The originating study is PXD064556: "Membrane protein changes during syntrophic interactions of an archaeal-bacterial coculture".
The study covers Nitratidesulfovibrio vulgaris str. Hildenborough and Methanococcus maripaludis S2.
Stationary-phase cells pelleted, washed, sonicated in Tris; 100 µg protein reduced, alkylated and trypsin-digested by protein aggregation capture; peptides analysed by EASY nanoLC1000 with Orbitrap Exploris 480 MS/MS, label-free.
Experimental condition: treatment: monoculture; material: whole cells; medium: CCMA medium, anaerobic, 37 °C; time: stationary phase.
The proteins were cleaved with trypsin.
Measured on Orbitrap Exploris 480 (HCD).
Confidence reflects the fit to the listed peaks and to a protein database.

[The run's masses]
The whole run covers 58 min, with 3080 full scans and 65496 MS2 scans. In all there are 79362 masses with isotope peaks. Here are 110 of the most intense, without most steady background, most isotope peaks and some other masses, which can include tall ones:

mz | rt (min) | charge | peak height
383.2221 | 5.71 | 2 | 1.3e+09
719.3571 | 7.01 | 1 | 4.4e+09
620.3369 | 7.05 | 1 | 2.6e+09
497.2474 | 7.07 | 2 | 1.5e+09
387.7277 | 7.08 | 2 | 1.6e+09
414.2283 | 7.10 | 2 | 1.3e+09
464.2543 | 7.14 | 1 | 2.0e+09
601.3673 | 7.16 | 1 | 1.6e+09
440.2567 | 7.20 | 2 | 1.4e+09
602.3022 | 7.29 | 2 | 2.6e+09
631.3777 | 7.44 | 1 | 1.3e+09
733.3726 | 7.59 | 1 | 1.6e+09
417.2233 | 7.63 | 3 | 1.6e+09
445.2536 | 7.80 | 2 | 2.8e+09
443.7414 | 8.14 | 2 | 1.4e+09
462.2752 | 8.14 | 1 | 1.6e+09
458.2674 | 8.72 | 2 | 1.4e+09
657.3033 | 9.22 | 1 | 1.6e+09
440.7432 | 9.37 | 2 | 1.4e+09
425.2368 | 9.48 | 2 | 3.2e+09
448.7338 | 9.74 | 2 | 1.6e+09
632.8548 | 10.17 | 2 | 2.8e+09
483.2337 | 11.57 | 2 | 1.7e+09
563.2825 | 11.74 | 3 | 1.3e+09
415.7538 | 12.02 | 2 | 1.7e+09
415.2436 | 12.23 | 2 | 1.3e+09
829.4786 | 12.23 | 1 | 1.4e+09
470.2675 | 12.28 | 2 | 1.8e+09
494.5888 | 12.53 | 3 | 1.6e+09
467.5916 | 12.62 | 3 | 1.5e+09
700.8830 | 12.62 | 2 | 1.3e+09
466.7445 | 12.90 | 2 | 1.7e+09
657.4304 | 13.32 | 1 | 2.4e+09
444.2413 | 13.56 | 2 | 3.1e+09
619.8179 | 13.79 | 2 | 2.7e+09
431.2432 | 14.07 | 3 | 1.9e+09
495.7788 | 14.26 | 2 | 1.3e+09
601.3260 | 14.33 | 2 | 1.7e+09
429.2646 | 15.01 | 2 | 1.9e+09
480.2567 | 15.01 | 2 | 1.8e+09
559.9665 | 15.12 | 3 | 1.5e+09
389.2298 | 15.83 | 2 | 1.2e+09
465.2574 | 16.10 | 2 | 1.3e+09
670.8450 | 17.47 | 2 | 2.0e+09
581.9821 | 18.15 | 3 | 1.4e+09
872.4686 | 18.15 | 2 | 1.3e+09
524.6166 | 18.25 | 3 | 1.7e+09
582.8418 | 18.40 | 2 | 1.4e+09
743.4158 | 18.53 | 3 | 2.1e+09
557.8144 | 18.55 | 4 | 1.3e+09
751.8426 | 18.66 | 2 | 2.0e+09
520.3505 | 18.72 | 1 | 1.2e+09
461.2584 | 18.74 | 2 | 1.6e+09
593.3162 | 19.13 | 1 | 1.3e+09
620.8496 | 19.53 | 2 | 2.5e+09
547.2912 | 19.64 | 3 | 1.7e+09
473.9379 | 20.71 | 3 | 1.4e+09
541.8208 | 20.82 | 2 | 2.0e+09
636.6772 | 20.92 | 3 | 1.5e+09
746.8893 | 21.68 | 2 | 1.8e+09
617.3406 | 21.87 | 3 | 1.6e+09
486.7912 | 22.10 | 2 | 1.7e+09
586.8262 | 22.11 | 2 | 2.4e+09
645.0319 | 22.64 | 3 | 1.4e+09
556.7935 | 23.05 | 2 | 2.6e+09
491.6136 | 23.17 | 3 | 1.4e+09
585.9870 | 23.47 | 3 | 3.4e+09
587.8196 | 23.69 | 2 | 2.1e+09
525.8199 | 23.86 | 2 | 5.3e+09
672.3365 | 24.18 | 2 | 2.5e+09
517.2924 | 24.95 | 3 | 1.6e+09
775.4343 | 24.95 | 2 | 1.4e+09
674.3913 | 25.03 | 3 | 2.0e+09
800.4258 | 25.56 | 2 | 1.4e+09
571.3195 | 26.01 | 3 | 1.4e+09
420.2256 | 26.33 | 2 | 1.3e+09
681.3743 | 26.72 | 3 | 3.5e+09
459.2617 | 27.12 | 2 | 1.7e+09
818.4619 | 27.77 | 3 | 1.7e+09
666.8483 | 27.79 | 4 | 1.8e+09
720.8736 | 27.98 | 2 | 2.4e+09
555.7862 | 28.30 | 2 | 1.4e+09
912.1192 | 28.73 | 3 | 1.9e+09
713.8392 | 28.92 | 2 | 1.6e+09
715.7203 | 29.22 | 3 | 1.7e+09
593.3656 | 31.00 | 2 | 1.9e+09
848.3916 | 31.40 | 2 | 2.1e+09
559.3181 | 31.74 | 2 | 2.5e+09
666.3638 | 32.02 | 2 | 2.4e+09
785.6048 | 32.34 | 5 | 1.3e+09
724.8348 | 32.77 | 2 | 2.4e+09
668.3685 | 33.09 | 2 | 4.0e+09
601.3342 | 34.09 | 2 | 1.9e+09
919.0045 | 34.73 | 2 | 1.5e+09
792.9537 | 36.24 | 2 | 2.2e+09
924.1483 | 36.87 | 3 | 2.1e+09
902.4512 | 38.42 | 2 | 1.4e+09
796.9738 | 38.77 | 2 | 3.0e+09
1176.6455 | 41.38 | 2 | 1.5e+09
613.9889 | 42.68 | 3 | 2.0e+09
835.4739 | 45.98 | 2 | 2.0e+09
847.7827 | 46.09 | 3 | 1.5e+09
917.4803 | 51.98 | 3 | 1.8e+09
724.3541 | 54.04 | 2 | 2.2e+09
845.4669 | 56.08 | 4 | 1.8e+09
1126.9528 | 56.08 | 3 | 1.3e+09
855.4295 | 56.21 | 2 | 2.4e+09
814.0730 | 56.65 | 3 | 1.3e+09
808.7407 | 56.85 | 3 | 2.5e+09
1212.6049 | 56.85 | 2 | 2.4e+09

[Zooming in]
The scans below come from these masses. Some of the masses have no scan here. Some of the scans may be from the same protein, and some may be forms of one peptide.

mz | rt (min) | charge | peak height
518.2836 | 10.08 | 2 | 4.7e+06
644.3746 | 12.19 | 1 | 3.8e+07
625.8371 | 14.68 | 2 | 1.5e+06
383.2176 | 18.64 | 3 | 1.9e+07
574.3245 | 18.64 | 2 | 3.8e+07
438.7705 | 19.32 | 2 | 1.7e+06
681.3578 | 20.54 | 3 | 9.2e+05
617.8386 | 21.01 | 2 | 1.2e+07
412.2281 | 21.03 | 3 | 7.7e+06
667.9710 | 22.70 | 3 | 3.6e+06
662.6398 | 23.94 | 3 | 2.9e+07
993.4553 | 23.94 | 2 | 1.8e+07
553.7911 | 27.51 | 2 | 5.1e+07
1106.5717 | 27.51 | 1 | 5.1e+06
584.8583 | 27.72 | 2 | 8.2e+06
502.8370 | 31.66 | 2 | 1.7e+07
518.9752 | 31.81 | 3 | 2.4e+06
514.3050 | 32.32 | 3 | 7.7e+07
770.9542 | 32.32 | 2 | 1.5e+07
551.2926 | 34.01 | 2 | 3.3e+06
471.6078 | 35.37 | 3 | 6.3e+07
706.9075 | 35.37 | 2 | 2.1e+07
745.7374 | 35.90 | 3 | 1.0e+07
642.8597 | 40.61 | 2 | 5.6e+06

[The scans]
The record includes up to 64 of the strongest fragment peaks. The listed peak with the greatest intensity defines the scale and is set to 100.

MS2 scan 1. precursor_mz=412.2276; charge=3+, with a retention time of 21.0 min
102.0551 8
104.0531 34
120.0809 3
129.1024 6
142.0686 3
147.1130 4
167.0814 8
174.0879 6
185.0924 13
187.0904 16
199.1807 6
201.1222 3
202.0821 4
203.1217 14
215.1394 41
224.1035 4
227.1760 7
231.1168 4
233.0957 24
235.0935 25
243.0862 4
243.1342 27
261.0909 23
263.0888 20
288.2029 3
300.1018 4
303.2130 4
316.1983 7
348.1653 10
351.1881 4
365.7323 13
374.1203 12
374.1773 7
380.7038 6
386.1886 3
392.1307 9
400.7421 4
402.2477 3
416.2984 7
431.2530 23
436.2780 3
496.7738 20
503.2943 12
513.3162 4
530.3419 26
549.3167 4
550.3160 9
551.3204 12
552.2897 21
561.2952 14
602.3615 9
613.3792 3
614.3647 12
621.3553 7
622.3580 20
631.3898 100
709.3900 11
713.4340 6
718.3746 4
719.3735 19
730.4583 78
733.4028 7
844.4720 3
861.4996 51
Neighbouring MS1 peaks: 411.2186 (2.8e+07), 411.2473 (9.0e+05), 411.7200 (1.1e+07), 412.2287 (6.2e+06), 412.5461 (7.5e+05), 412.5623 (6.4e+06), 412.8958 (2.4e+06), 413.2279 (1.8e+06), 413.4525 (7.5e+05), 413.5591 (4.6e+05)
Peptide matches:
- IEMMVTNLRK: 99%
Source protein: Flagella accessory protein C (flaC, Q6LWP0)
What each peak is: y5 631.3898 | y6 730.4583 | y7 861.4996 | a2 215.1394 | Imm-M 104.0531 | b2 243.1342 | y4 530.3419 | internal MM-CO 235.0935 | internal EM-CO 233.0957 | y7^2 431.2530 | internal EM 261.0909 | y9-H2O^2 552.2897 | internal MM 263.0888 | y8^2 496.7738 | internal MV-CO 203.1217 | y9^2 561.2952 | y6^2 365.7323 | y5-NH3 614.3647 | internal EMM-H2O 374.1203 | internal EMM 392.1307 | Imm-E 102.0551 | y5^2 316.1983 | b3 374.1773 | y3 416.2984 | y6-NH3 713.4340 | y1-H2O 129.1024 | internal MV 231.1168 | y2 303.2130 | y4-NH3 513.3162 | y1 147.1130 | y7-NH3 844.4720 | internal VT 201.1222 | y5-H2O 613.3792

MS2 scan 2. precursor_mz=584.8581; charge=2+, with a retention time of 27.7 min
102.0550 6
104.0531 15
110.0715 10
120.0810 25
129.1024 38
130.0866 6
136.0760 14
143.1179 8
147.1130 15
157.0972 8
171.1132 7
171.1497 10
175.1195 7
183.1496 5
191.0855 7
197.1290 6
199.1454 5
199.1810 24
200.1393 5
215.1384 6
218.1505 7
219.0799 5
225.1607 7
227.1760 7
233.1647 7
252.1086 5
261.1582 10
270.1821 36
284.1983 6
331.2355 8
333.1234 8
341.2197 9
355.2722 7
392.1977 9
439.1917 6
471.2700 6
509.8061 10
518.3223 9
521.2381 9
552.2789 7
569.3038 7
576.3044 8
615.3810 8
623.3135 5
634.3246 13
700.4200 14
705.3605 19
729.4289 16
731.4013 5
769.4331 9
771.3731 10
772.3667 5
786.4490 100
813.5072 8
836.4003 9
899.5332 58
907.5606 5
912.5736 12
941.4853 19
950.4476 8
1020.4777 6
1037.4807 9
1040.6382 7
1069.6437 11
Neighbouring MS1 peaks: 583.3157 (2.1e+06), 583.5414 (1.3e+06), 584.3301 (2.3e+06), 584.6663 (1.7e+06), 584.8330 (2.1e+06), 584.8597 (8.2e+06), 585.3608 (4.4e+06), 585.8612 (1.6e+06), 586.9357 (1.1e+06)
Peptide matches:
- VGIIGNGNILAK: 99%
Source protein: Glucan 1,4-alpha-glucosidase (Glucoamylase) (MMP1292, Q6LXQ7)
What each peak is: y8 786.4490 | y9 899.5332 | a2 129.1024 | b3 270.1821 | internal II-CO 199.1810 | y7 729.4289 | y1 147.1130 | y11 1069.6437 | internal NIL 341.2197 | y6 615.3810 | y3 331.2355 | internal GI-CO 143.1179 | b2 157.0972 | internal II 227.1760 | internal GI 171.1132 | y2 218.1505 | internal GII 284.1983 | y1-NH3 130.0866 | y2-H2O 200.1393

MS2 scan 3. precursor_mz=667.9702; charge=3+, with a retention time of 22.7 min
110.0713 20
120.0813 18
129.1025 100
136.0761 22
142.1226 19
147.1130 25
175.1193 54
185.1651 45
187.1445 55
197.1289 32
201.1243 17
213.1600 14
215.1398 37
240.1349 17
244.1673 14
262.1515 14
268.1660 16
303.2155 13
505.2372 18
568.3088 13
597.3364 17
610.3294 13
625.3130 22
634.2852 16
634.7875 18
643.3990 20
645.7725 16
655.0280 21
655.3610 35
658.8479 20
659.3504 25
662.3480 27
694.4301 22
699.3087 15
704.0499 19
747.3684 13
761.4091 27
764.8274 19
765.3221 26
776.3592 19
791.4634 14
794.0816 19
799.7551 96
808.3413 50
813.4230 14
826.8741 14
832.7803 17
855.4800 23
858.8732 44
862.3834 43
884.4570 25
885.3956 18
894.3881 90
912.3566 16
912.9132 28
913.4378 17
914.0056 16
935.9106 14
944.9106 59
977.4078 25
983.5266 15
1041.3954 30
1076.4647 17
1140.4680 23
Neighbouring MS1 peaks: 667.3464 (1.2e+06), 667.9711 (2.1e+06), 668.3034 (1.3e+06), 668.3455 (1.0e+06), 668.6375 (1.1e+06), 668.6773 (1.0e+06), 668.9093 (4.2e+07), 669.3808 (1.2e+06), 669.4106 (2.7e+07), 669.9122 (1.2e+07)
Peptide matches:
- ITATSMEKVEM[Oxidation]MENESR: 95%
Source protein: Flagella accessory protein C (flaC, Q6LWP0)
What each peak is: y15^2 894.3881 | y16^2 944.9106 | a2 187.1445 | y1 175.1193 | y13^2 808.3413 | y14^2 858.8732 | y15-CH4SO^2 862.3834 | b2 215.1398 | b2-H2O 197.1289 | y8 1041.3954 | y16-CH4SO^2 912.9132 | y6 765.3221 | y8-CH4SO 977.4078 | y9 1140.4680 | y12^2 764.8274 | y4 505.2372 | y10^2 634.7875 | y9-CH4SO 1076.4647 | y5 634.2852 | b3-H2O 268.1660 | y7 912.3566 | y11^2 699.3087 | y16-H2O^2 935.9106 | y2 262.1515 | y14-CH4SO^2 826.8741

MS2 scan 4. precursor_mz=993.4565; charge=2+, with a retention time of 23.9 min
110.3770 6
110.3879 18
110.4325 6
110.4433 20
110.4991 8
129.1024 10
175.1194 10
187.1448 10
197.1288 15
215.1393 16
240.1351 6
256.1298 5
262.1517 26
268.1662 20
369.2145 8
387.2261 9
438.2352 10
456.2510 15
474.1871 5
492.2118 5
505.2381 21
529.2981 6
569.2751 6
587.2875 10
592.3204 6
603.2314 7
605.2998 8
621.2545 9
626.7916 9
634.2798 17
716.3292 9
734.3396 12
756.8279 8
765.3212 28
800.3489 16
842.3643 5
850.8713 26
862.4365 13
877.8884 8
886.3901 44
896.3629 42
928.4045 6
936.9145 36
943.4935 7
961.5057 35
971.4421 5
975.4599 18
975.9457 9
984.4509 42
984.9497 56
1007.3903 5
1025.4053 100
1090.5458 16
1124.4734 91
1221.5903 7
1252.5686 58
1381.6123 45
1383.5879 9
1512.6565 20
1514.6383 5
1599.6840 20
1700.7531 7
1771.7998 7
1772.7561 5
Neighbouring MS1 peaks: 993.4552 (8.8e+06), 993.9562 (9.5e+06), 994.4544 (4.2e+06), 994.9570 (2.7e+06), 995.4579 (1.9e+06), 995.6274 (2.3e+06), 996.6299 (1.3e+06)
Compared with scan 3, this peptide measures about 15.99 Da lighter. Shared peaks include scan 3's b2, y1, y2, y4, y5 and y6. Shifted by that mass, divided by the ion's charge: that scan's y7 to 896.3629, y8 to 1025.4053, y9 to 1124.4734, y10^2 to 626.7916, y12^2 to 756.8279.
Peptide matches:
- ITATSMEKVEMMENESR: 99%
Source protein: Flagella accessory protein C (flaC, Q6LWP0)
What each peak is: y8 1025.4053 | y9 1124.4734 | y10 1252.5686 | precursor-NH3^2 984.9497 | y11 1381.6123 | y15^2 886.3901 | precursor-H2O^2 984.4509 | y7 896.3629 | y16^2 936.9145 | b9 961.5057 | y6 765.3212 | y14^2 850.8713 | y2 262.1517 | y4 505.2381 | y13 1599.6840 | b3-H2O 268.1662 | y12 1512.6565 | y5 634.2798 | b2 215.1393 | b10 1090.5458 | y13^2 800.3489 | b2-H2O 197.1288 | b5-H2O 456.2510 | b8 862.4365 | b7 734.3396 | y1 175.1194 | a2 187.1448 | b6-H2O 587.2875 | b4 387.2261 | b7-H2O 716.3292 | y10^2 626.7916 | b4-H2O 369.2145 | y12^2 756.8279 | b6 605.2998 | b9-H2O 943.4935 | b11 1221.5903 | y16-NH3^2 928.4045 | y8-H2O 1007.3903 | y14-NH3^2 842.3643

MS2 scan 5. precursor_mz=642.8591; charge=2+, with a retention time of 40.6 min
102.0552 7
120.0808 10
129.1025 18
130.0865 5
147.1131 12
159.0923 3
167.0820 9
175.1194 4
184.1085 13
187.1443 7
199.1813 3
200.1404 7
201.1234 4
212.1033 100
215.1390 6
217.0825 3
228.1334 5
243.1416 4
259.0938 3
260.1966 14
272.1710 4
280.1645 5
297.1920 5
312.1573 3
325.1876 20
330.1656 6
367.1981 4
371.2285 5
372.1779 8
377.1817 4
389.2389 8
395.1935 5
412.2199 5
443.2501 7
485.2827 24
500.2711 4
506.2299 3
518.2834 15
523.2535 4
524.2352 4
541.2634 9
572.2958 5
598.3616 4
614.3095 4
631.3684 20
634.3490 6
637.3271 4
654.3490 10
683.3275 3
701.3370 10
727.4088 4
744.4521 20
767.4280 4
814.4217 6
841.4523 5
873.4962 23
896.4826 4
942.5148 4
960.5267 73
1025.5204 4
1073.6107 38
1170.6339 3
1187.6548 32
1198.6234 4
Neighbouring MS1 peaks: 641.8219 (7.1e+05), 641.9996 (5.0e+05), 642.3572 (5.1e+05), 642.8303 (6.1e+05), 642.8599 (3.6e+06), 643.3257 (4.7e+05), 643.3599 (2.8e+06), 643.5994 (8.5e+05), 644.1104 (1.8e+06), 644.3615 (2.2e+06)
Peptide matches:
- PNISEIIEEIK: 99%
Source protein: Flagella accessory protein C (flaC, Q6LWP0)
What each peak is: b2 212.1033 | y8 960.5267 | y9 1073.6107 | y10 1187.6548 | y7 873.4962 | b3 325.1876 | y5 631.3684 | y6 744.4521 | y1-H2O 129.1025 | y4 518.2834 | y2 260.1966 | a2 184.1085 | y1 147.1131 | b6 654.3490 | b5 541.2634 | internal IEE 372.1779 | y3 389.2389 | internal ISEI 443.2501 | Imm-E 102.0552 | internal NI-CO 200.1404 | precursor-NH3^2 634.3490 | internal ISE 330.1656 | b4-NH3 395.1935 | y1-NH3 130.0865 | y3-H2O 371.2285 | b4 412.2199 | a3 297.1920 | internal NI 228.1334 | internal IS 201.1234 | b5-NH3 524.2352 | b5-H2O 523.2535 | y4-H2O 500.2711 | b6-NH3 637.3271 | b8 896.4826 | b9 1025.5204 | b7 767.4280 | y8-H2O 942.5148 | internal EE 259.0938 | internal SE 217.0825 | internal ISE-H2O 312.1573 | y10-NH3 1170.6339

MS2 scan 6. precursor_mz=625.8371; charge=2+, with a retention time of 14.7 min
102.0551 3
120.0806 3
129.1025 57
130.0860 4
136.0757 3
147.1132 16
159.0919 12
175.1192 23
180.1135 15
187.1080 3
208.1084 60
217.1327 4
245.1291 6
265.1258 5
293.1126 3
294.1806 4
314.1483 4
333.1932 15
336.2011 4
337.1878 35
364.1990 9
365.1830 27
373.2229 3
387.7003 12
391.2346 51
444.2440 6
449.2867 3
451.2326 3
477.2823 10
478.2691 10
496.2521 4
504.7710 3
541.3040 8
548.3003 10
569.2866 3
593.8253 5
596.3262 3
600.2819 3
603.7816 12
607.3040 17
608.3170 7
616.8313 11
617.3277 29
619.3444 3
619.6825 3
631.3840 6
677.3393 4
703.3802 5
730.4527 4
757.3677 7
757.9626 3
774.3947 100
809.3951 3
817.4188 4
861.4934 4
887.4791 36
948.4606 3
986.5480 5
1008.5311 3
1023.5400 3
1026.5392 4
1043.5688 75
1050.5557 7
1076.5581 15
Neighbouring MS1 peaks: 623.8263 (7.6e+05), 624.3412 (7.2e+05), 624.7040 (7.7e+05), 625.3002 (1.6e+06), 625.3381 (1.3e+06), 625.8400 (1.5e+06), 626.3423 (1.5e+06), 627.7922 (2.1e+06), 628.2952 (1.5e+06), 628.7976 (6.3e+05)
Against scan 1, this peptide measures about 16.00 Da heavier. The peaks in common include that scan's y1, y5, y6 and y7. Moved by the same mass, divided by the ion's charge: scan 1's y8^2 to 504.7710, y9^2 to 569.2866.
Peptide matches:
- IEM[Oxidation]MVTNLRK: 85%
Source protein: Flagella accessory protein C (flaC, Q6LWP0)
What each peak is: y1-H2O 129.1025 | precursor-NH3^2 617.3277 | y1 147.1132 | precursor-H2O^2 616.8313 | y5 631.3840 | y1-NH3 130.0860 | y7 861.4934 | y6 730.4527 | y8-NH3^2 496.2521 | y9^2 569.2866 | b8 948.4606 | y8^2 504.7710 | y8 1008.5311 | Imm-E 102.0551

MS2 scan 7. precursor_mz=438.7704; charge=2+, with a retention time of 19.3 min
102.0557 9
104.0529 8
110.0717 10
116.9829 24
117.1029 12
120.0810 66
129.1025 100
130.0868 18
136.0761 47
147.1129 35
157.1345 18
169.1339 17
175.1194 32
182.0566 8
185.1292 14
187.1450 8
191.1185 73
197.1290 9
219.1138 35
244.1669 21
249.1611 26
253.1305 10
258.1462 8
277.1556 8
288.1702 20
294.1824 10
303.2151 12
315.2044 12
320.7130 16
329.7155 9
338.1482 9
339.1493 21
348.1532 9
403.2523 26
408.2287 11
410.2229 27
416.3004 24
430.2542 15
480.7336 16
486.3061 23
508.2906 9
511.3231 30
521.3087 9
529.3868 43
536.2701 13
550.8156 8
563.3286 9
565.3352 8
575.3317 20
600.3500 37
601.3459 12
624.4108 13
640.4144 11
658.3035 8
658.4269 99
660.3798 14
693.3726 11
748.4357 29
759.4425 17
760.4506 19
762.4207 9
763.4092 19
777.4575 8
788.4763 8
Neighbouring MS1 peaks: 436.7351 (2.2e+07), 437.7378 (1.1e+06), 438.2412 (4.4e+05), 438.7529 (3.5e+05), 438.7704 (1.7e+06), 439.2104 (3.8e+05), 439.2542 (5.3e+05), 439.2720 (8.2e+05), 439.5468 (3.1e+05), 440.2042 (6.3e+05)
Peptide matches:
- AFEILKR: 99%
Source protein: tRNA(Phe) (4-demethylwyosine(37)-C(7)) aminocarboxypropyltransferase (taw2, Q6LZR4)
What each peak is: y5 658.4269 | a2 191.1185 | Imm-F 120.0810 | y4 529.3868 | b2 219.1138 | y1 175.1194 | y6^2 403.2523 | y3 416.3004 | y5-H2O^2 320.7130 | precursor-NH3^2 430.2542 | y2 303.2151 | y5-H2O 640.4144 | b3 348.1532 | y5^2 329.7155 | Imm-E 102.0557 | y6-NH3 788.4763

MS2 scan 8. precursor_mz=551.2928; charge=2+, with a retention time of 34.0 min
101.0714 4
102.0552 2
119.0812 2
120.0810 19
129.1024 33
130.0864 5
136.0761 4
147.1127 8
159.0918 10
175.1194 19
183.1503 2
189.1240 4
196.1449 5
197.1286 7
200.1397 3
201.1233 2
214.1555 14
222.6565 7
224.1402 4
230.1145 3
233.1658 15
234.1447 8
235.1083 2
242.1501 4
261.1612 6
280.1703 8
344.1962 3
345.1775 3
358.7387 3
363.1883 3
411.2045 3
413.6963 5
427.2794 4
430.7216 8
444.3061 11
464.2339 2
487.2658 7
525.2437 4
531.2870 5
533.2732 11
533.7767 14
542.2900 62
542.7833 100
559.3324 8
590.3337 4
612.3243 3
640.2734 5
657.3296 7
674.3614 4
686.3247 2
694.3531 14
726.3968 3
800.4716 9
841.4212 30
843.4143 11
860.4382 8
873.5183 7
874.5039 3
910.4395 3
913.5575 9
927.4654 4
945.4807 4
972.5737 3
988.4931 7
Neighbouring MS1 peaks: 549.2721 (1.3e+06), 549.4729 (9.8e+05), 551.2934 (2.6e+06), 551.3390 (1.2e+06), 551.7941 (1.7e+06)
Peptide matches:
- LFFYENLR: 99%
Source protein: Glucan 1,4-alpha-glucosidase (Glucoamylase) (MMP1292, Q6LXQ7)
What each peak is: precursor-NH3^2 542.7833 | precursor-H2O^2 542.2900 | y6 841.4212 | y1 175.1194 | Imm-F 120.0810 | a2 233.1658 | y5 694.3531 | y7 988.4931 | b2 261.1612 | y4 531.2870 | b7 927.4654 | Imm-Y 136.0761 | b7-NH3 910.4395 | Imm-E 102.0552

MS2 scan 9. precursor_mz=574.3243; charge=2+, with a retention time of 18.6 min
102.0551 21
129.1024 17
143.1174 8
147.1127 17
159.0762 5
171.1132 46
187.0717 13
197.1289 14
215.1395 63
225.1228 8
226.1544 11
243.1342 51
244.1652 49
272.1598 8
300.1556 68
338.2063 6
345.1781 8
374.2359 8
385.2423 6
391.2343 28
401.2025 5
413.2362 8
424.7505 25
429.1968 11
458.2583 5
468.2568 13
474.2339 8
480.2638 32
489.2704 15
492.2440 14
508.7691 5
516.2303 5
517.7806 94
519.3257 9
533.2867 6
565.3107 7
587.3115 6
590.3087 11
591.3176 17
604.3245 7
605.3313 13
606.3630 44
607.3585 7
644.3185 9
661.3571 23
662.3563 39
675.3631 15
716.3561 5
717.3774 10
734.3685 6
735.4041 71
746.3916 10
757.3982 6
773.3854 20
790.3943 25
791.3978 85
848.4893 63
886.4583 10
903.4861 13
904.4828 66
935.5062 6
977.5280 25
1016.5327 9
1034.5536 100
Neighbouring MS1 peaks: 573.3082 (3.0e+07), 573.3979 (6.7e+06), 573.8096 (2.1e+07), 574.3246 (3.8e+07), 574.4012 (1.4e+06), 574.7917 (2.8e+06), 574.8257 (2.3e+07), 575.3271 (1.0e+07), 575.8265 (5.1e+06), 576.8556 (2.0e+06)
Peptide matches:
- IGELESKFPK: 99%
Source protein: Flagella accessory protein C (flaC, Q6LWP0)
What each peak is: y9 1034.5536 | y9^2 517.7806 | y6 735.4041 | b3 300.1556 | b8 904.4828 | y7 848.4893 | internal EL-CO 215.1395 | internal EL 243.1342 | y2 244.1652 | b2 171.1132 | y5 606.3630 | y8-H2O^2 480.2638 | y3 391.2343 | y8 977.5280 | y7^2 424.7505 | Imm-E 102.0551 | y1 147.1127 | y1-H2O 129.1024 | y8^2 489.2704 | internal ESKF 492.2440 | internal GE 187.0717 | y2-H2O 226.1544 | internal GELE 429.1968 | b8-H2O 886.4583 | y9-H2O 1016.5327 | y4 519.3257 | a2 143.1174 | a3 272.1598 | b4 413.2362 | internal ESK 345.1781 | internal EL-H2O 225.1228 | precursor-H2O^2 565.3107 | a4 385.2423 | b7 757.3982 | internal GE-CO 159.0762 | y9-H2O^2 508.7691 | internal LESK 458.2583

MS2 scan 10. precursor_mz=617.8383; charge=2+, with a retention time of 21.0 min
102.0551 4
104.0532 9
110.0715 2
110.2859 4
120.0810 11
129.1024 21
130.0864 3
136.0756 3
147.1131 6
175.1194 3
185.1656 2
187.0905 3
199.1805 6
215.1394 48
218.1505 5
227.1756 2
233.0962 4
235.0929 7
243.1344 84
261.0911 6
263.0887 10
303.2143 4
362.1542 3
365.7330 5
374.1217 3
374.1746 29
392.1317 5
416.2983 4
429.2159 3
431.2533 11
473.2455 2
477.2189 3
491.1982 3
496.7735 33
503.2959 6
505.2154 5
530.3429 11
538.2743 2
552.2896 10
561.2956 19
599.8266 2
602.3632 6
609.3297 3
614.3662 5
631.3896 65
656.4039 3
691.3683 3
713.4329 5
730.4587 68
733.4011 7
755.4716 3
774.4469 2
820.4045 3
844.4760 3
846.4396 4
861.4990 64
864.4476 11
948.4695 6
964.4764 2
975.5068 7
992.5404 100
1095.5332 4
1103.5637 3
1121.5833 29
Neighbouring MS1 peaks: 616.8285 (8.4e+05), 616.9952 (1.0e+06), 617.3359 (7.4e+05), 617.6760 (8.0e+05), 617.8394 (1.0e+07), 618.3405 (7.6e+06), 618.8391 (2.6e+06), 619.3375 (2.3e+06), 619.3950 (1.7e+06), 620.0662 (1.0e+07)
The same neutral mass as scan 1, at another charge and at about the same time. The peaks in common include that scan's y4, y5, y6, y6^2, y7, y7^2, y8^2 and y9^2.
Peptide matches:
- IEMMVTNLRK: 99%
Source protein: Flagella accessory protein C (flaC, Q6LWP0)
What each peak is: y8 992.5404 | b2 243.1344 | y6 730.4587 | y5 631.3896 | y7 861.4990 | a2 215.1394 | y8^2 496.7735 | b3 374.1746 | y9 1121.5833 | y1-H2O 129.1024 | y9^2 561.2956 | y7^2 431.2533 | y4 530.3429 | y9-H2O^2 552.2896 | internal MM 263.0887 | Imm-M 104.0532 | internal MM-CO 235.0929 | y8-NH3 975.5068 | y1 147.1131 | internal EM 261.0911 | internal EMM 392.1317 | b4 505.2154 | y5-NH3 614.3662 | y6-NH3 713.4329 | y6^2 365.7330 | internal EM-CO 233.0962 | y3 416.2983 | Imm-E 102.0551 | y2 303.2143 | y9-H2O 1103.5637 | y7-NH3 844.4760 | y1-NH3 130.0864 | internal EMM-H2O 374.1217 | internal EMMV 491.1982 | internal MMV 362.1542 | a4 477.2189 | precursor-NH3^2 609.3297
Probably mixed in: KLIEATVFGAETKEDAK (3+), giving y2 218.1505 | b6 656.4039 | y6 691.3683 | b7 755.4716 | y7 820.4045 | y9 948.4695 | y10 1095.5332

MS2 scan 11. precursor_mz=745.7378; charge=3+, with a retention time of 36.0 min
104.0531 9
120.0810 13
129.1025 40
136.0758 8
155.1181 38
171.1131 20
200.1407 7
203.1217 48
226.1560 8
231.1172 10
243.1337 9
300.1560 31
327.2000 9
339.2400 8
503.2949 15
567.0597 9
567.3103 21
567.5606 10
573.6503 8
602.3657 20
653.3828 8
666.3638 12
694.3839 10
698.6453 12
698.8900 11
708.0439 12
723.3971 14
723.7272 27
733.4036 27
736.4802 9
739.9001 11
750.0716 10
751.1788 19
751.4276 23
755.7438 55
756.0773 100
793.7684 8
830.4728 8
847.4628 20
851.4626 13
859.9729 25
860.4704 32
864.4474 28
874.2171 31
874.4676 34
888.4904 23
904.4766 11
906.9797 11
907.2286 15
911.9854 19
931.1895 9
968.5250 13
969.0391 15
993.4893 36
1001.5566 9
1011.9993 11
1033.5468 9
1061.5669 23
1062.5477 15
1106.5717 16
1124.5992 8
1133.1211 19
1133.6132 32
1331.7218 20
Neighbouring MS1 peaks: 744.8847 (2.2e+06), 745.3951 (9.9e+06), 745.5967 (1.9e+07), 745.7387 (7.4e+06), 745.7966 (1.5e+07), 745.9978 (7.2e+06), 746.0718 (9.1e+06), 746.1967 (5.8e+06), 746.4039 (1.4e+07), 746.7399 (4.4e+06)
Against scan 9, this peptide measures about 1087.56 Da heavier. Shared peaks include that scan's b2, b3 and b8. Moved by the same mass, divided by the ion's charge: that scan's y2 to 1331.7218 (y11 here), y7^2 to 968.5250 (y16^2 here), y9^2 to 1061.5669 (y18^2 here).
Peptide matches:
- IGELESKFPKIEMMVTNLR: 99%
Source protein: Flagella accessory protein C (flaC, Q6LWP0)
What each peak is: y8 993.4893 | b3 300.1560 | y7 864.4474 | y6 733.4036 | y18^2 1061.5669 | b2 171.1131 | y11 1331.7218 | y5 602.3657 | y14^2 847.4628 | y15^2 911.9854 | y9 1106.5717 | y4 503.2949 | Imm-F 120.0810 | y16^2 968.5250 | y18^3 708.0439 | y11^2 666.3638 | b8 904.4766 | y12^2 739.9001 | Imm-M 104.0531 | internal PKI 339.2400

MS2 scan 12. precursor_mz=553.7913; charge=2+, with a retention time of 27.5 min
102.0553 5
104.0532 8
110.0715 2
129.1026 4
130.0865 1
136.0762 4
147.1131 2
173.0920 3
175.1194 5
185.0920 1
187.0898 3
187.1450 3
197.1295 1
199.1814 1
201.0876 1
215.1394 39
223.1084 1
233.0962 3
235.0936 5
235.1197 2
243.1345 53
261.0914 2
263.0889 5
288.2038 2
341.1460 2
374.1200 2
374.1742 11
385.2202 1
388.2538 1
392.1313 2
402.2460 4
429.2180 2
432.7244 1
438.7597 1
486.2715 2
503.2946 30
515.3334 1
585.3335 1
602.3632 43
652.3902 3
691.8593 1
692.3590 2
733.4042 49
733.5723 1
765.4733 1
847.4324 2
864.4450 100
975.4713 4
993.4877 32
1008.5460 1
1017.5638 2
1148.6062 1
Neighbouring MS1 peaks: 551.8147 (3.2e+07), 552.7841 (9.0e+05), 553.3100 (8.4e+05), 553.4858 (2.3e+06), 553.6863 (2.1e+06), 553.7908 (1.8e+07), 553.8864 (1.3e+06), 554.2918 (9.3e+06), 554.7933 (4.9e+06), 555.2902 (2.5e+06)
Relative to scan 1, the neutral mass is about 128.09 Da lighter. Shared peaks include scan 1's b2 and b3. Moved by the same mass: that scan's y2 to 175.1194 (y1 here), y3 to 288.2038 (y2 here), y4 to 402.2460 (y3 here), y5 to 503.2946 (y4 here), y6 to 602.3632 (y5 here).
Peptide matches:
- IEMMVTNLR: 99%
Source protein: Flagella accessory protein C (flaC, Q6LWP0)
What each peak is: y7 864.4450 | b2 243.1345 | y6 733.4042 | y5 602.3632 | a2 215.1394 | y8 993.4877 | y4 503.2946 | b3 374.1742 | Imm-M 104.0532 | y1 175.1194 | internal MM-CO 235.0936 | Imm-E 102.0553 | internal MM 263.0889 | y8-H2O 975.4713 | y3 402.2460 | internal EM-CO 233.0962 | y2 288.2038 | y4-NH3 486.2715 | internal EMM-H2O 374.1200 | internal EM 261.0914 | internal EMM 392.1313 | y3-NH3 385.2202 | y7^2 432.7244 | y5-NH3 585.3335

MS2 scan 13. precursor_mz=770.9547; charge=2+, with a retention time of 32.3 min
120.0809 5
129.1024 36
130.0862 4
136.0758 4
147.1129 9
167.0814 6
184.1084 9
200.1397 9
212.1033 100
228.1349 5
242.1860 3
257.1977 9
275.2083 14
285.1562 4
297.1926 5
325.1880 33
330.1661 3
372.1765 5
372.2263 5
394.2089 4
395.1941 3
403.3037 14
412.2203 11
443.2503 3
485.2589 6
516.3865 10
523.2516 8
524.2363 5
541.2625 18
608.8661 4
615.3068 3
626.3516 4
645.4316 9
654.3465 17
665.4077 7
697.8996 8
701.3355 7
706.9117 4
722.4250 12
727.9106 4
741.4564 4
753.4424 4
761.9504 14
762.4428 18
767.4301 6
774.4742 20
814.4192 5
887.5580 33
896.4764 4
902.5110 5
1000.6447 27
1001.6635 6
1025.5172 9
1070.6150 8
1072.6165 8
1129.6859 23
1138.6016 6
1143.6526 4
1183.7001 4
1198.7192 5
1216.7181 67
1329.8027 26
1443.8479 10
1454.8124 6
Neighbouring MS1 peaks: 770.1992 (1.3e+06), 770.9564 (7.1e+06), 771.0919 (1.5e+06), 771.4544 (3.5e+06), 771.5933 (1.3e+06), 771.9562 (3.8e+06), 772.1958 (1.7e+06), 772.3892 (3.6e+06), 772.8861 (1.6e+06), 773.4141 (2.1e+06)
Relative to scan 5, the neutral mass is about 256.19 Da heavier. Shared peaks include that scan's b3, b4, b5, b6, b7, b8, b9 and y1. Moved by the same mass: scan 5's y2 to 516.3865 (y4 here), y3 to 645.4316 (y5 here), y4 to 774.4742 (y6 here), y5 to 887.5580 (y7 here), y6 to 1000.6447 (y8 here).
Peptide matches:
- PNISEIIEEIKKK: 99%
Source protein: Flagella accessory protein C (flaC, Q6LWP0)
What each peak is: b2 212.1033 | y10 1216.7181 | y1-H2O 129.1024 | y7 887.5580 | b3 325.1880 | y8 1000.6447 | y11 1329.8027 | y9 1129.6859 | y6 774.4742 | precursor-NH3^2 762.4428 | b5 541.2625 | b6 654.3465 | y2 275.2083 | precursor-H2O^2 761.9504 | y3 403.3037 | y12^2 722.4250 | b4 412.2203 | y12 1443.8479 | y4 516.3865 | y1 147.1129 | a2 184.1084 | b9 1025.5172 | internal NI-CO 200.1397 | y5 645.4316 | y2-H2O 257.1977 | b5-H2O 523.2516 | b12^2 697.8996 | y11^2 665.4077 | b7 767.4301 | b10 1138.6016 | internal EIIE 485.2589 | internal NI 228.1349 | a3 297.1926 | internal IEE 372.1765 | b5-NH3 524.2363 | a6 626.3516 | b8 896.4764 | y10^2 608.8661 | b4-H2O 394.2089 | y1-NH3 130.0862 | internal ISEI 443.2503 | b4-NH3 395.1941 | internal ISE 330.1661 | internal IK 242.1860

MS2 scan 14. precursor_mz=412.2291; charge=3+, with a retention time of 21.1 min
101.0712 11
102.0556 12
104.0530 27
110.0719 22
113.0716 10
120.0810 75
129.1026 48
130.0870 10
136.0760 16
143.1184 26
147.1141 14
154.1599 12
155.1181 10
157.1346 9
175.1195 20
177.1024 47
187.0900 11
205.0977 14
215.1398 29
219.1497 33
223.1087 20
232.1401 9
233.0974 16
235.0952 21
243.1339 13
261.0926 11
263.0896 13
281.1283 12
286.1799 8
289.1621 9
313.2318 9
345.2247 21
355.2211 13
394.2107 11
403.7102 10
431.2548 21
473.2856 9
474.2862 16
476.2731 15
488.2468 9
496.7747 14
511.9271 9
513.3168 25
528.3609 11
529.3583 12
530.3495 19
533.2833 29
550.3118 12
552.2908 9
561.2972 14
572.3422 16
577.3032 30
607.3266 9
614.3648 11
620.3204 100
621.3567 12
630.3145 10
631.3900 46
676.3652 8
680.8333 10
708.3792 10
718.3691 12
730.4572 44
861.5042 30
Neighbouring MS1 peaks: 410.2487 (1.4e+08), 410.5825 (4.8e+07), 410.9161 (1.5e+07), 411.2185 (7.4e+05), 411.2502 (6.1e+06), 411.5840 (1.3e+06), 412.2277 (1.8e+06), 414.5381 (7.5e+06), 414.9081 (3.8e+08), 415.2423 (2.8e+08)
The same neutral mass as scan 10, at another charge and at about the same time. Recurring here: that scan's y1, y4, y5, y6, y7, y7^2, y8^2 and y9^2.
Peptide matches:
- IEMMVTNLRK: 99%
Source protein: Flagella accessory protein C (flaC, Q6LWP0)
What each peak is: y1-H2O 129.1026 | y5 631.3900 | y6 730.4572 | y7 861.5042 | a2 215.1398 | Imm-M 104.0530 | y4-NH3 513.3168 | y7^2 431.2548 | y4 530.3495 | y8^2 496.7747 | y9^2 561.2972 | y1 147.1141 | b2 243.1339 | Imm-E 102.0556 | y5-NH3 614.3648 | y1-NH3 130.0870 | y9-H2O^2 552.2908

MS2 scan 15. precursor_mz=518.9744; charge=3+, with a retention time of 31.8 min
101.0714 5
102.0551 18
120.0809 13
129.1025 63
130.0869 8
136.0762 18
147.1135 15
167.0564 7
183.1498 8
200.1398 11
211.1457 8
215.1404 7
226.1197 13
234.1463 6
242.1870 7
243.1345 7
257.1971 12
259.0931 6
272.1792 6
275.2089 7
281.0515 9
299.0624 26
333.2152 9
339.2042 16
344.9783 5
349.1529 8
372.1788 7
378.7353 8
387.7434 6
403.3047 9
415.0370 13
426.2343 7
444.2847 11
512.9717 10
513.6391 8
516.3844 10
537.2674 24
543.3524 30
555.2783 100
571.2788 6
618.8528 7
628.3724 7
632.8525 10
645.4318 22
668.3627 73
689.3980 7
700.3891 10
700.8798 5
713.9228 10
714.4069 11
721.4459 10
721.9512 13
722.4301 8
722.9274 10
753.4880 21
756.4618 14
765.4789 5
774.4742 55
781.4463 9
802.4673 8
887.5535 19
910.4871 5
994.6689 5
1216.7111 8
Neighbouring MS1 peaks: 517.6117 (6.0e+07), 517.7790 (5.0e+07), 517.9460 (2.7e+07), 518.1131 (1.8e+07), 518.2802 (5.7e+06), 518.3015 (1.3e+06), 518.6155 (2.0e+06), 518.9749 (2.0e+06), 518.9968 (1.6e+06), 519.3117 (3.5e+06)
Peptide matches: no peptide assigned

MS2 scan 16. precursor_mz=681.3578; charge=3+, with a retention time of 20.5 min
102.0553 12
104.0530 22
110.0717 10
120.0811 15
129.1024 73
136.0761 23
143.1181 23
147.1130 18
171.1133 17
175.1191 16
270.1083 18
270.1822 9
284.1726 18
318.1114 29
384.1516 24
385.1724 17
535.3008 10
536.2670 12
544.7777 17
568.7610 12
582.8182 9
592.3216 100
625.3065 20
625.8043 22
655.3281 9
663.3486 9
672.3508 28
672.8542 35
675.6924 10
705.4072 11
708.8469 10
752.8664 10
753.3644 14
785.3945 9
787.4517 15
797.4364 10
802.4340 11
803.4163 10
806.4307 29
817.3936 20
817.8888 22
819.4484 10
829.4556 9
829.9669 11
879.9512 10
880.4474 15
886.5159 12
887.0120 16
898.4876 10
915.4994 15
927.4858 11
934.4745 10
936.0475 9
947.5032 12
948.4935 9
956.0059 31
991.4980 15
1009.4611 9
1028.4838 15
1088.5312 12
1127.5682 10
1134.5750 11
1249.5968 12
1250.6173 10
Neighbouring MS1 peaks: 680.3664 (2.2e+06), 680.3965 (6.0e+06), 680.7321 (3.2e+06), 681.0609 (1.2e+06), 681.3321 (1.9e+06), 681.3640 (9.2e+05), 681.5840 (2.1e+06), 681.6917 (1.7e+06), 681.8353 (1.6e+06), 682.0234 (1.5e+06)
Peptide matches:
- MGEIPRENTVQFIKDHK: 99%
Source protein: Glucan 1,4-alpha-glucosidase (Glucoamylase) (MMP1292, Q6LXQ7)
What each peak is: y1-H2O 129.1024 | y16^2 956.0059 | y13^2 806.4307 | b3 318.1114 | Imm-M 104.0530 | y2 284.1726 | y1 147.1130 | y7 915.4994 | b9 1028.4838 | Imm-F 120.0811 | b15^2 M+1 880.4474 | y6 787.4517 | y16-NH3^2 947.5032 | Imm-E 102.0553 | y15^2 927.4858 | y13-H2O^2 797.4364 | b10 1127.5682 | y7-NH3 898.4876 | Imm-H 110.0717 | b15^2 879.9512 | b16^2 948.4935

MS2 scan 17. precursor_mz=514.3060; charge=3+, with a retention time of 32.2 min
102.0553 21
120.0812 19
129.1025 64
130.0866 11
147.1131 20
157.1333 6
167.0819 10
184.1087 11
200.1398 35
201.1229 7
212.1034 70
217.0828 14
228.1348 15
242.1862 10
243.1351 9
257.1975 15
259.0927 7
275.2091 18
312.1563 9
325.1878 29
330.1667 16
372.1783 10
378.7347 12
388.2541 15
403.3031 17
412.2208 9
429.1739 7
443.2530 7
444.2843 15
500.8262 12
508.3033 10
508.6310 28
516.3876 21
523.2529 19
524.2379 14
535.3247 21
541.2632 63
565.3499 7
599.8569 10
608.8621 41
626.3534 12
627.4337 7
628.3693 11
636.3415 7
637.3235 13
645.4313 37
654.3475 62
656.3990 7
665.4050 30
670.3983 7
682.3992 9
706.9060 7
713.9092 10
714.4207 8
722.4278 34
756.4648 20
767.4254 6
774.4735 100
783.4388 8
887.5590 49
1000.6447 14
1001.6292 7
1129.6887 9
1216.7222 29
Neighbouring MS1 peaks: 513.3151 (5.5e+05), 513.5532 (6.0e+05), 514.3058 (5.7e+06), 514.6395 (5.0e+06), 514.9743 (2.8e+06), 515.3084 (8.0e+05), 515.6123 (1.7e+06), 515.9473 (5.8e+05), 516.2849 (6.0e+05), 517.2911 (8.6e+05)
The same neutral mass as scan 13, in a different charge state and at about the same time. Recurring here: scan 13's y6, y7, y8, y9, y10, y10^2, y11^2 and y12^2.
Peptide matches:
- PNISEIIEEIKKK: 99%
Source protein: Flagella accessory protein C (flaC, Q6LWP0)
What each peak is: y6 774.4735 | b2 212.1034 | y1-H2O 129.1025 | b5 541.2632 | b6 654.3475 | y7 887.5590 | y10^2 608.8621 | y5 645.4313 | internal NI-CO 200.1398 | y12^2 722.4278 | y11^2 665.4050 | y10 1216.7222 | b3 325.1878 | precursor-NH3^3 508.6310 | y4 516.3876 | Imm-E 102.0553 | y6-H2O 756.4648 | y1 147.1131 | b5-H2O 523.2529 | y2 275.2091 | y3 403.3031 | internal ISE 330.1667 | y7^2 444.2843 | internal NI 228.1348 | y2-H2O 257.1975 | y8 1000.6447 | internal SE 217.0828 | b5-NH3 524.2379 | b6-NH3 637.3235 | y6-H2O^2 378.7347 | a6 626.3534 | y8^2 500.8262 | y1-NH3 130.0866 | a2 184.1087 | internal IEE 372.1783 | y12-NH3^2 713.9092 | internal IK 242.1862 | precursor-H2O^3 508.3033 | y10-H2O^2 599.8569 | b4 412.2208 | internal ISE-H2O 312.1563 | internal EI 243.1351 | y9 1129.6887 | y9^2 565.3499 | internal ISEI 443.2530 | y11-H2O^2 656.3990 | internal EE 259.0927 | internal IS 201.1229 | b6-H2O 636.3415 | b7 767.4254

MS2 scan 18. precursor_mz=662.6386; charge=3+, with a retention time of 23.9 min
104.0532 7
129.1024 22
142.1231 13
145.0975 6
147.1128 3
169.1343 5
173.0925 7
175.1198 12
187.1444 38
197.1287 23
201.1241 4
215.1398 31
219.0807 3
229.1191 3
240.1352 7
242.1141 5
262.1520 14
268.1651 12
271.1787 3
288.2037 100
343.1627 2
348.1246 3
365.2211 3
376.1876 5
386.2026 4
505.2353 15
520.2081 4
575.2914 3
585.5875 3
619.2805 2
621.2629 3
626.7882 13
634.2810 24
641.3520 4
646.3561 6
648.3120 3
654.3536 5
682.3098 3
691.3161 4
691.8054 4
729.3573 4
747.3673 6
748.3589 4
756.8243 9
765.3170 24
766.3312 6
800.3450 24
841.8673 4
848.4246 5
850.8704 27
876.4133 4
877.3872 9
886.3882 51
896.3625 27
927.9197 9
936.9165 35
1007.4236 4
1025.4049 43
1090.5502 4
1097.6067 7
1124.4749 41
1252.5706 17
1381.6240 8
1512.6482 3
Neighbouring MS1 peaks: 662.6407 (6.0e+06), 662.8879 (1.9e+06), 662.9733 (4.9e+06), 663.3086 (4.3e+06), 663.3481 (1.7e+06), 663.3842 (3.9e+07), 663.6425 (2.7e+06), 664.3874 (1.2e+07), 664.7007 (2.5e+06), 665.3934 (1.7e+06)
The same neutral mass as scan 4, at another charge and at about the same time. Shared peaks include that scan's y10^2, y11, y12, y12^2, y13^2, y14^2, y15^2 and y16^2.
Peptide matches:
- ITATSMEKVEMMENESR: 99%
Source protein: Flagella accessory protein C (flaC, Q6LWP0)
What each peak is: y15^2 886.3882 | y8 1025.4049 | y9 1124.4749 | a2 187.1444 | y16^2 936.9165 | b2 215.1398 | y14^2 850.8704 | y7 896.3625 | y5 634.2810 | y13^2 800.3450 | y6 765.3170 | b2-H2O 197.1287 | y10 1252.5706 | y4 505.2353 | y2 262.1520 | y10^2 626.7882 | b3-H2O 268.1651 | y1 175.1198 | y15-H2O^2 877.3872 | y12^2 756.8243 | y11 1381.6240 | Imm-M 104.0532 | internal TA 173.0925 | internal TA-CO 145.0975 | y11^2 691.3161 | y14-H2O^2 841.8673 | b10 1090.5502 | internal VE-CO 201.1241 | internal VE 229.1191 | internal SM 219.0807 | internal SME 348.1246 | y11-H2O^2 682.3098 | y12 1512.6482

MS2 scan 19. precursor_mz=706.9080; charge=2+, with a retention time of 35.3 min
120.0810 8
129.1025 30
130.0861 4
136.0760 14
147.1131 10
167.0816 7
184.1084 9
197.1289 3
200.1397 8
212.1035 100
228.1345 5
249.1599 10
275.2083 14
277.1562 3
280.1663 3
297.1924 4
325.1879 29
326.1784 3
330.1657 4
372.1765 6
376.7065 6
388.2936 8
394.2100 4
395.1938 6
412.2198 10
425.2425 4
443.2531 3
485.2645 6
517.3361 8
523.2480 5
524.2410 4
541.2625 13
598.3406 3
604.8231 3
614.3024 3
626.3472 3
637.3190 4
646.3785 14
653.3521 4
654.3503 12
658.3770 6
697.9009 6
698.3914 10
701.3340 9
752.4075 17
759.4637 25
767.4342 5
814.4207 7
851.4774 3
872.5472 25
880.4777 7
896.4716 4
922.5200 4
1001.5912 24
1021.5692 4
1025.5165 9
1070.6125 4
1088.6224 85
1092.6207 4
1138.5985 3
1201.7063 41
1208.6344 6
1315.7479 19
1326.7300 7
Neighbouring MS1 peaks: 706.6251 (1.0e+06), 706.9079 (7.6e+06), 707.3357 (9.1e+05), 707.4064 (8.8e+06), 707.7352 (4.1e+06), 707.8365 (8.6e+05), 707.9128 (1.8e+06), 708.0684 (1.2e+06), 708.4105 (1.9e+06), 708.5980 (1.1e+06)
Relative to scan 13, the neutral mass is about 128.09 Da lighter. The peaks in common include scan 13's b5, b6, b7, b8, b9, b10, y1 and y2. Moved by the same mass: that scan's y4 to 388.2936 (y3 here), y5 to 517.3361 (y4 here), y6 to 646.3785 (y5 here), y7 to 759.4637 (y6 here), y8 to 872.5472 (y7 here).
Peptide matches:
- PNISEIIEEIKK: 99%
Source protein: Flagella accessory protein C (flaC, Q6LWP0)
What each peak is: b2 212.1035 | y9 1088.6224 | y10 1201.7063 | y1-H2O 129.1025 | b3 325.1879 | y7 872.5472 | y6 759.4637 | y8 1001.5912 | y11 1315.7479 | y5 646.3785 | y2 275.2083 | b5 541.2625 | b6 654.3503 | y1 147.1131 | precursor-NH3^2 698.3914 | b4 412.2198 | a2 184.1084 | b9 1025.5165 | y4 517.3361 | y3 388.2936 | internal NI-CO 200.1397 | internal IEE 372.1765 | precursor-H2O^2 697.9009 | internal EIIE 485.2645 | b4-NH3 395.1938 | y11^2 658.3770 | b7 767.4342 | internal NI 228.1345 | b5-H2O 523.2480 | a3 297.1924 | y1-NH3 130.0861 | internal ISE 330.1657 | b5-NH3 524.2410 | b6-NH3 637.3190 | b8 896.4716 | b4-H2O 394.2100 | y9-H2O 1070.6125 | internal ISEI 443.2531 | b10 1138.5985

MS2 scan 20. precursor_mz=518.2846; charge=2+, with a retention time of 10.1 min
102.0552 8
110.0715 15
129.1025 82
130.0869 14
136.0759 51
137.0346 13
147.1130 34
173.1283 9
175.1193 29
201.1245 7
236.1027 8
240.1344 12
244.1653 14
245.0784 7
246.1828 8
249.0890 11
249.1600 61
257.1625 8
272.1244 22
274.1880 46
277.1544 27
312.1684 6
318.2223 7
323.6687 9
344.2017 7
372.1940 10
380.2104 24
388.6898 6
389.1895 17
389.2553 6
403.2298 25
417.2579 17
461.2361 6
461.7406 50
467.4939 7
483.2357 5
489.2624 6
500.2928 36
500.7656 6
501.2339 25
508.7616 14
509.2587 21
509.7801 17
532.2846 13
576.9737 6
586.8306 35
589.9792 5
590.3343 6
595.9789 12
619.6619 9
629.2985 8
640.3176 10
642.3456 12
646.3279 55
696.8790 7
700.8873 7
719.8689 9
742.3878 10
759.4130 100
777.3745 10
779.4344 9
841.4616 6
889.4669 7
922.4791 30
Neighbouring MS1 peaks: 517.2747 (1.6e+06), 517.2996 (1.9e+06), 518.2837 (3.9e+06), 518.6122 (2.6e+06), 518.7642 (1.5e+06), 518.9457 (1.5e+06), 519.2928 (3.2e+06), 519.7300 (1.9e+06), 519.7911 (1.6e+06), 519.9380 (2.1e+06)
Peptide matches:
- IYLNDKNR: 99%
Source protein: Glucan 1,4-alpha-glucosidase (Glucoamylase) (MMP1292, Q6LXQ7)
What each peak is: y6 759.4130 | a2 249.1600 | y5 646.3279 | Imm-Y 136.0759 | y7^2 461.7406 | y7 922.4791 | y1 175.1193 | b2 277.1544 | y6^2 380.2104 | y3 417.2579 | y4 532.2846 | y6-NH3 742.3878 | y5^2 323.6687 | y5-NH3 629.2985

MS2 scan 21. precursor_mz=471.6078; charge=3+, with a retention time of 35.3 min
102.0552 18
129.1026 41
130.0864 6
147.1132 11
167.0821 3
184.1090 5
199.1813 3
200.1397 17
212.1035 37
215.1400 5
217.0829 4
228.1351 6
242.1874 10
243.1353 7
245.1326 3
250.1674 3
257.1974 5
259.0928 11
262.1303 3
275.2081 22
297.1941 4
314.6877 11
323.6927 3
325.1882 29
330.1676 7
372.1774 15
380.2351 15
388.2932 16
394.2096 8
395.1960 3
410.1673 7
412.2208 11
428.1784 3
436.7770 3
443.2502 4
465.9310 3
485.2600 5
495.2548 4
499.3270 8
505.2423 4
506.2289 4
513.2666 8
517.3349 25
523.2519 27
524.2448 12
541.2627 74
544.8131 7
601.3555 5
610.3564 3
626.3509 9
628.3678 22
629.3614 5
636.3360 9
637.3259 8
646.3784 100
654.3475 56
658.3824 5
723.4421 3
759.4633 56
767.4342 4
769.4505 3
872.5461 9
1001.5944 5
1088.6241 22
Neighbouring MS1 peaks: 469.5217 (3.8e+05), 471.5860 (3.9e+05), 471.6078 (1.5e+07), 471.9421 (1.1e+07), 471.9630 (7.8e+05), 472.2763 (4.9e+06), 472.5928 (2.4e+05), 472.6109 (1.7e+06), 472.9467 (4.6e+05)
Same neutral mass as scan 19, at another charge and at about the same time. The peaks in common include scan 19's y3, y4, y5, y6, y7, y8, y9 and y11^2.
Peptide matches:
- PNISEIIEEIKK: 99%
Source protein: Flagella accessory protein C (flaC, Q6LWP0)
What each peak is: y5 646.3784 | b5 541.2627 | b6 654.3475 | y6 759.4633 | y1-H2O 129.1026 | b2 212.1035 | b3 325.1882 | b5-H2O 523.2519 | y4 517.3349 | y5-H2O 628.3678 | y2 275.2081 | y9 1088.6241 | Imm-E 102.0552 | internal NI-CO 200.1397 | y3 388.2932 | internal IEE 372.1774 | y6^2 380.2351 | y5-H2O^2 314.6877 | y1 147.1132 | b4 412.2208 | internal EE 259.0928 | internal IK 242.1874 | b6-H2O 636.3360 | a6 626.3509 | y7 872.5461 | a5 513.2666 | y4-H2O 499.3270 | b6-NH3 637.3259 | b4-H2O 394.2096 | y9^2 544.8131 | internal ISE 330.1676 | internal EI 243.1353 | internal NI 228.1351 | y1-NH3 130.0864 | y11^2 658.3824 | y10^2 601.3555 | y8 1001.5944 | a2 184.1090 | y2-H2O 257.1974 | internal EI-CO 215.1400 | internal EIIE 485.2600 | a3 297.1941 | internal SE 217.0829 | b7 767.4342 | internal ISEI 443.2502 | precursor-NH3^3 465.9310 | y4-H2O^2 250.1674 | y5^2 323.6927 | b4-NH3 395.1960 | y7^2 436.7770

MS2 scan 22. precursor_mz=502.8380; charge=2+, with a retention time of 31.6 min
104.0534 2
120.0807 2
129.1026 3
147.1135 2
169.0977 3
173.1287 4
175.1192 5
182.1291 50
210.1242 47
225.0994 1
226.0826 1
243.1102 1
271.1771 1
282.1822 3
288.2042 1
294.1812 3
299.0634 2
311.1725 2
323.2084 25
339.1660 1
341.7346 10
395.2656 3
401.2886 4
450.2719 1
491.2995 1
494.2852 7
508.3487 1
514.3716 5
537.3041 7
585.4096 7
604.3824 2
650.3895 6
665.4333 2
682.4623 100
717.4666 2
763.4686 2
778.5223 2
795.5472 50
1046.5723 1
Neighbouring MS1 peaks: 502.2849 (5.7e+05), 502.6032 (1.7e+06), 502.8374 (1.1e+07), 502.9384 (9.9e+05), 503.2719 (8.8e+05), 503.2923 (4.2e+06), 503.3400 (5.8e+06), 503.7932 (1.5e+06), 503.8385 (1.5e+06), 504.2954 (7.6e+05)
Peptide matches:
- KKTFIVLR: 25%
Source protein: Uncharacterized protein (HNP89_001963, A0A7J9P3H3), if the peptide is right
What each peak is: y1 175.1192 | b6 717.4666 | Imm-F 120.0807 | y2 288.2042 | y2-NH3 271.1771
Probably mixed in: QNILSGVFK (2+), giving y1 147.1135 | b2 243.1102 | y2 294.1812 | y4 450.2719 | y5 537.3041 | y6 650.3895 | y7 763.4686

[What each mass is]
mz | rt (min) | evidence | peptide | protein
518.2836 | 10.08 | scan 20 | IYLNDKNR | Glucan 1,4-alpha-glucosidase (Glucoamylase) (Q6LXQ7)
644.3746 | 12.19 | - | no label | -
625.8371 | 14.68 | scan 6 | IEM[Oxidation]MVTNLRK | flaC
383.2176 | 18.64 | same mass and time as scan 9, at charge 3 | IGELESKFPK | flaC
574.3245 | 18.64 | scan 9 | IGELESKFPK | flaC
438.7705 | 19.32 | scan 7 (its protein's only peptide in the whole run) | AFEILKR | taw2 (rests on one peptide)
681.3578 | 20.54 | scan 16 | MGEIPRENTVQFIKDHK | Glucan 1,4-alpha-glucosidase (Glucoamylase) (Q6LXQ7)
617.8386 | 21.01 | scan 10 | IEMMVTNLRK | flaC
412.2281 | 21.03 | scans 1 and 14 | IEMMVTNLRK | flaC
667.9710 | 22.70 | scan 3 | ITATSMEKVEM[Oxidation]MENESR | flaC
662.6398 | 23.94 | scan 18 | ITATSMEKVEMMENESR | flaC
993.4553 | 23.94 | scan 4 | ITATSMEKVEMMENESR | flaC
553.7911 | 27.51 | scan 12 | IEMMVTNLR | flaC
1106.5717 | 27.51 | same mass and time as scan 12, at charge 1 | IEMMVTNLR | flaC
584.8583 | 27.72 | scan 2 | VGIIGNGNILAK | Glucan 1,4-alpha-glucosidase (Glucoamylase) (Q6LXQ7)
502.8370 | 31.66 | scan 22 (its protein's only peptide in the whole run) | KKTFIVLR (only a guess) | Uncharacterized protein (A0A7J9P3H3), if the peptide is right (rests on one peptide)
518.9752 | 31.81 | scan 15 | no label | -
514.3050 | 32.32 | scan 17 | PNISEIIEEIKKK | flaC
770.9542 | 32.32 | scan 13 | PNISEIIEEIKKK | flaC
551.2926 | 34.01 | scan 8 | LFFYENLR | Glucan 1,4-alpha-glucosidase (Glucoamylase) (Q6LXQ7)
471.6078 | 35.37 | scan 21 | PNISEIIEEIKK | flaC
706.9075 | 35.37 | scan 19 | PNISEIIEEIKK | flaC
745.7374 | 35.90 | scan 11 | IGELESKFPKIEMMVTNLR | flaC
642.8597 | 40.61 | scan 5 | PNISEIIEEIK | flaC

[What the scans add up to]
- Scans 1, 3, 4, 5, 6, 9, 10, 11, 12, 13, 14, 17, 18, 19 and 21: 8 peptides of Flagella accessory protein C (flaC, Q6LWP0). These scans cover residues 2-14, 59-78 and 117-133 of its 186 residues.
- Scans 2, 8, 16 and 20: 4 peptides of Glucan 1,4-alpha-glucosidase (Glucoamylase) (MMP1292, Q6LXQ7). These scans cover residues 2-13, 109-133 and 460-467 of its 621 residues.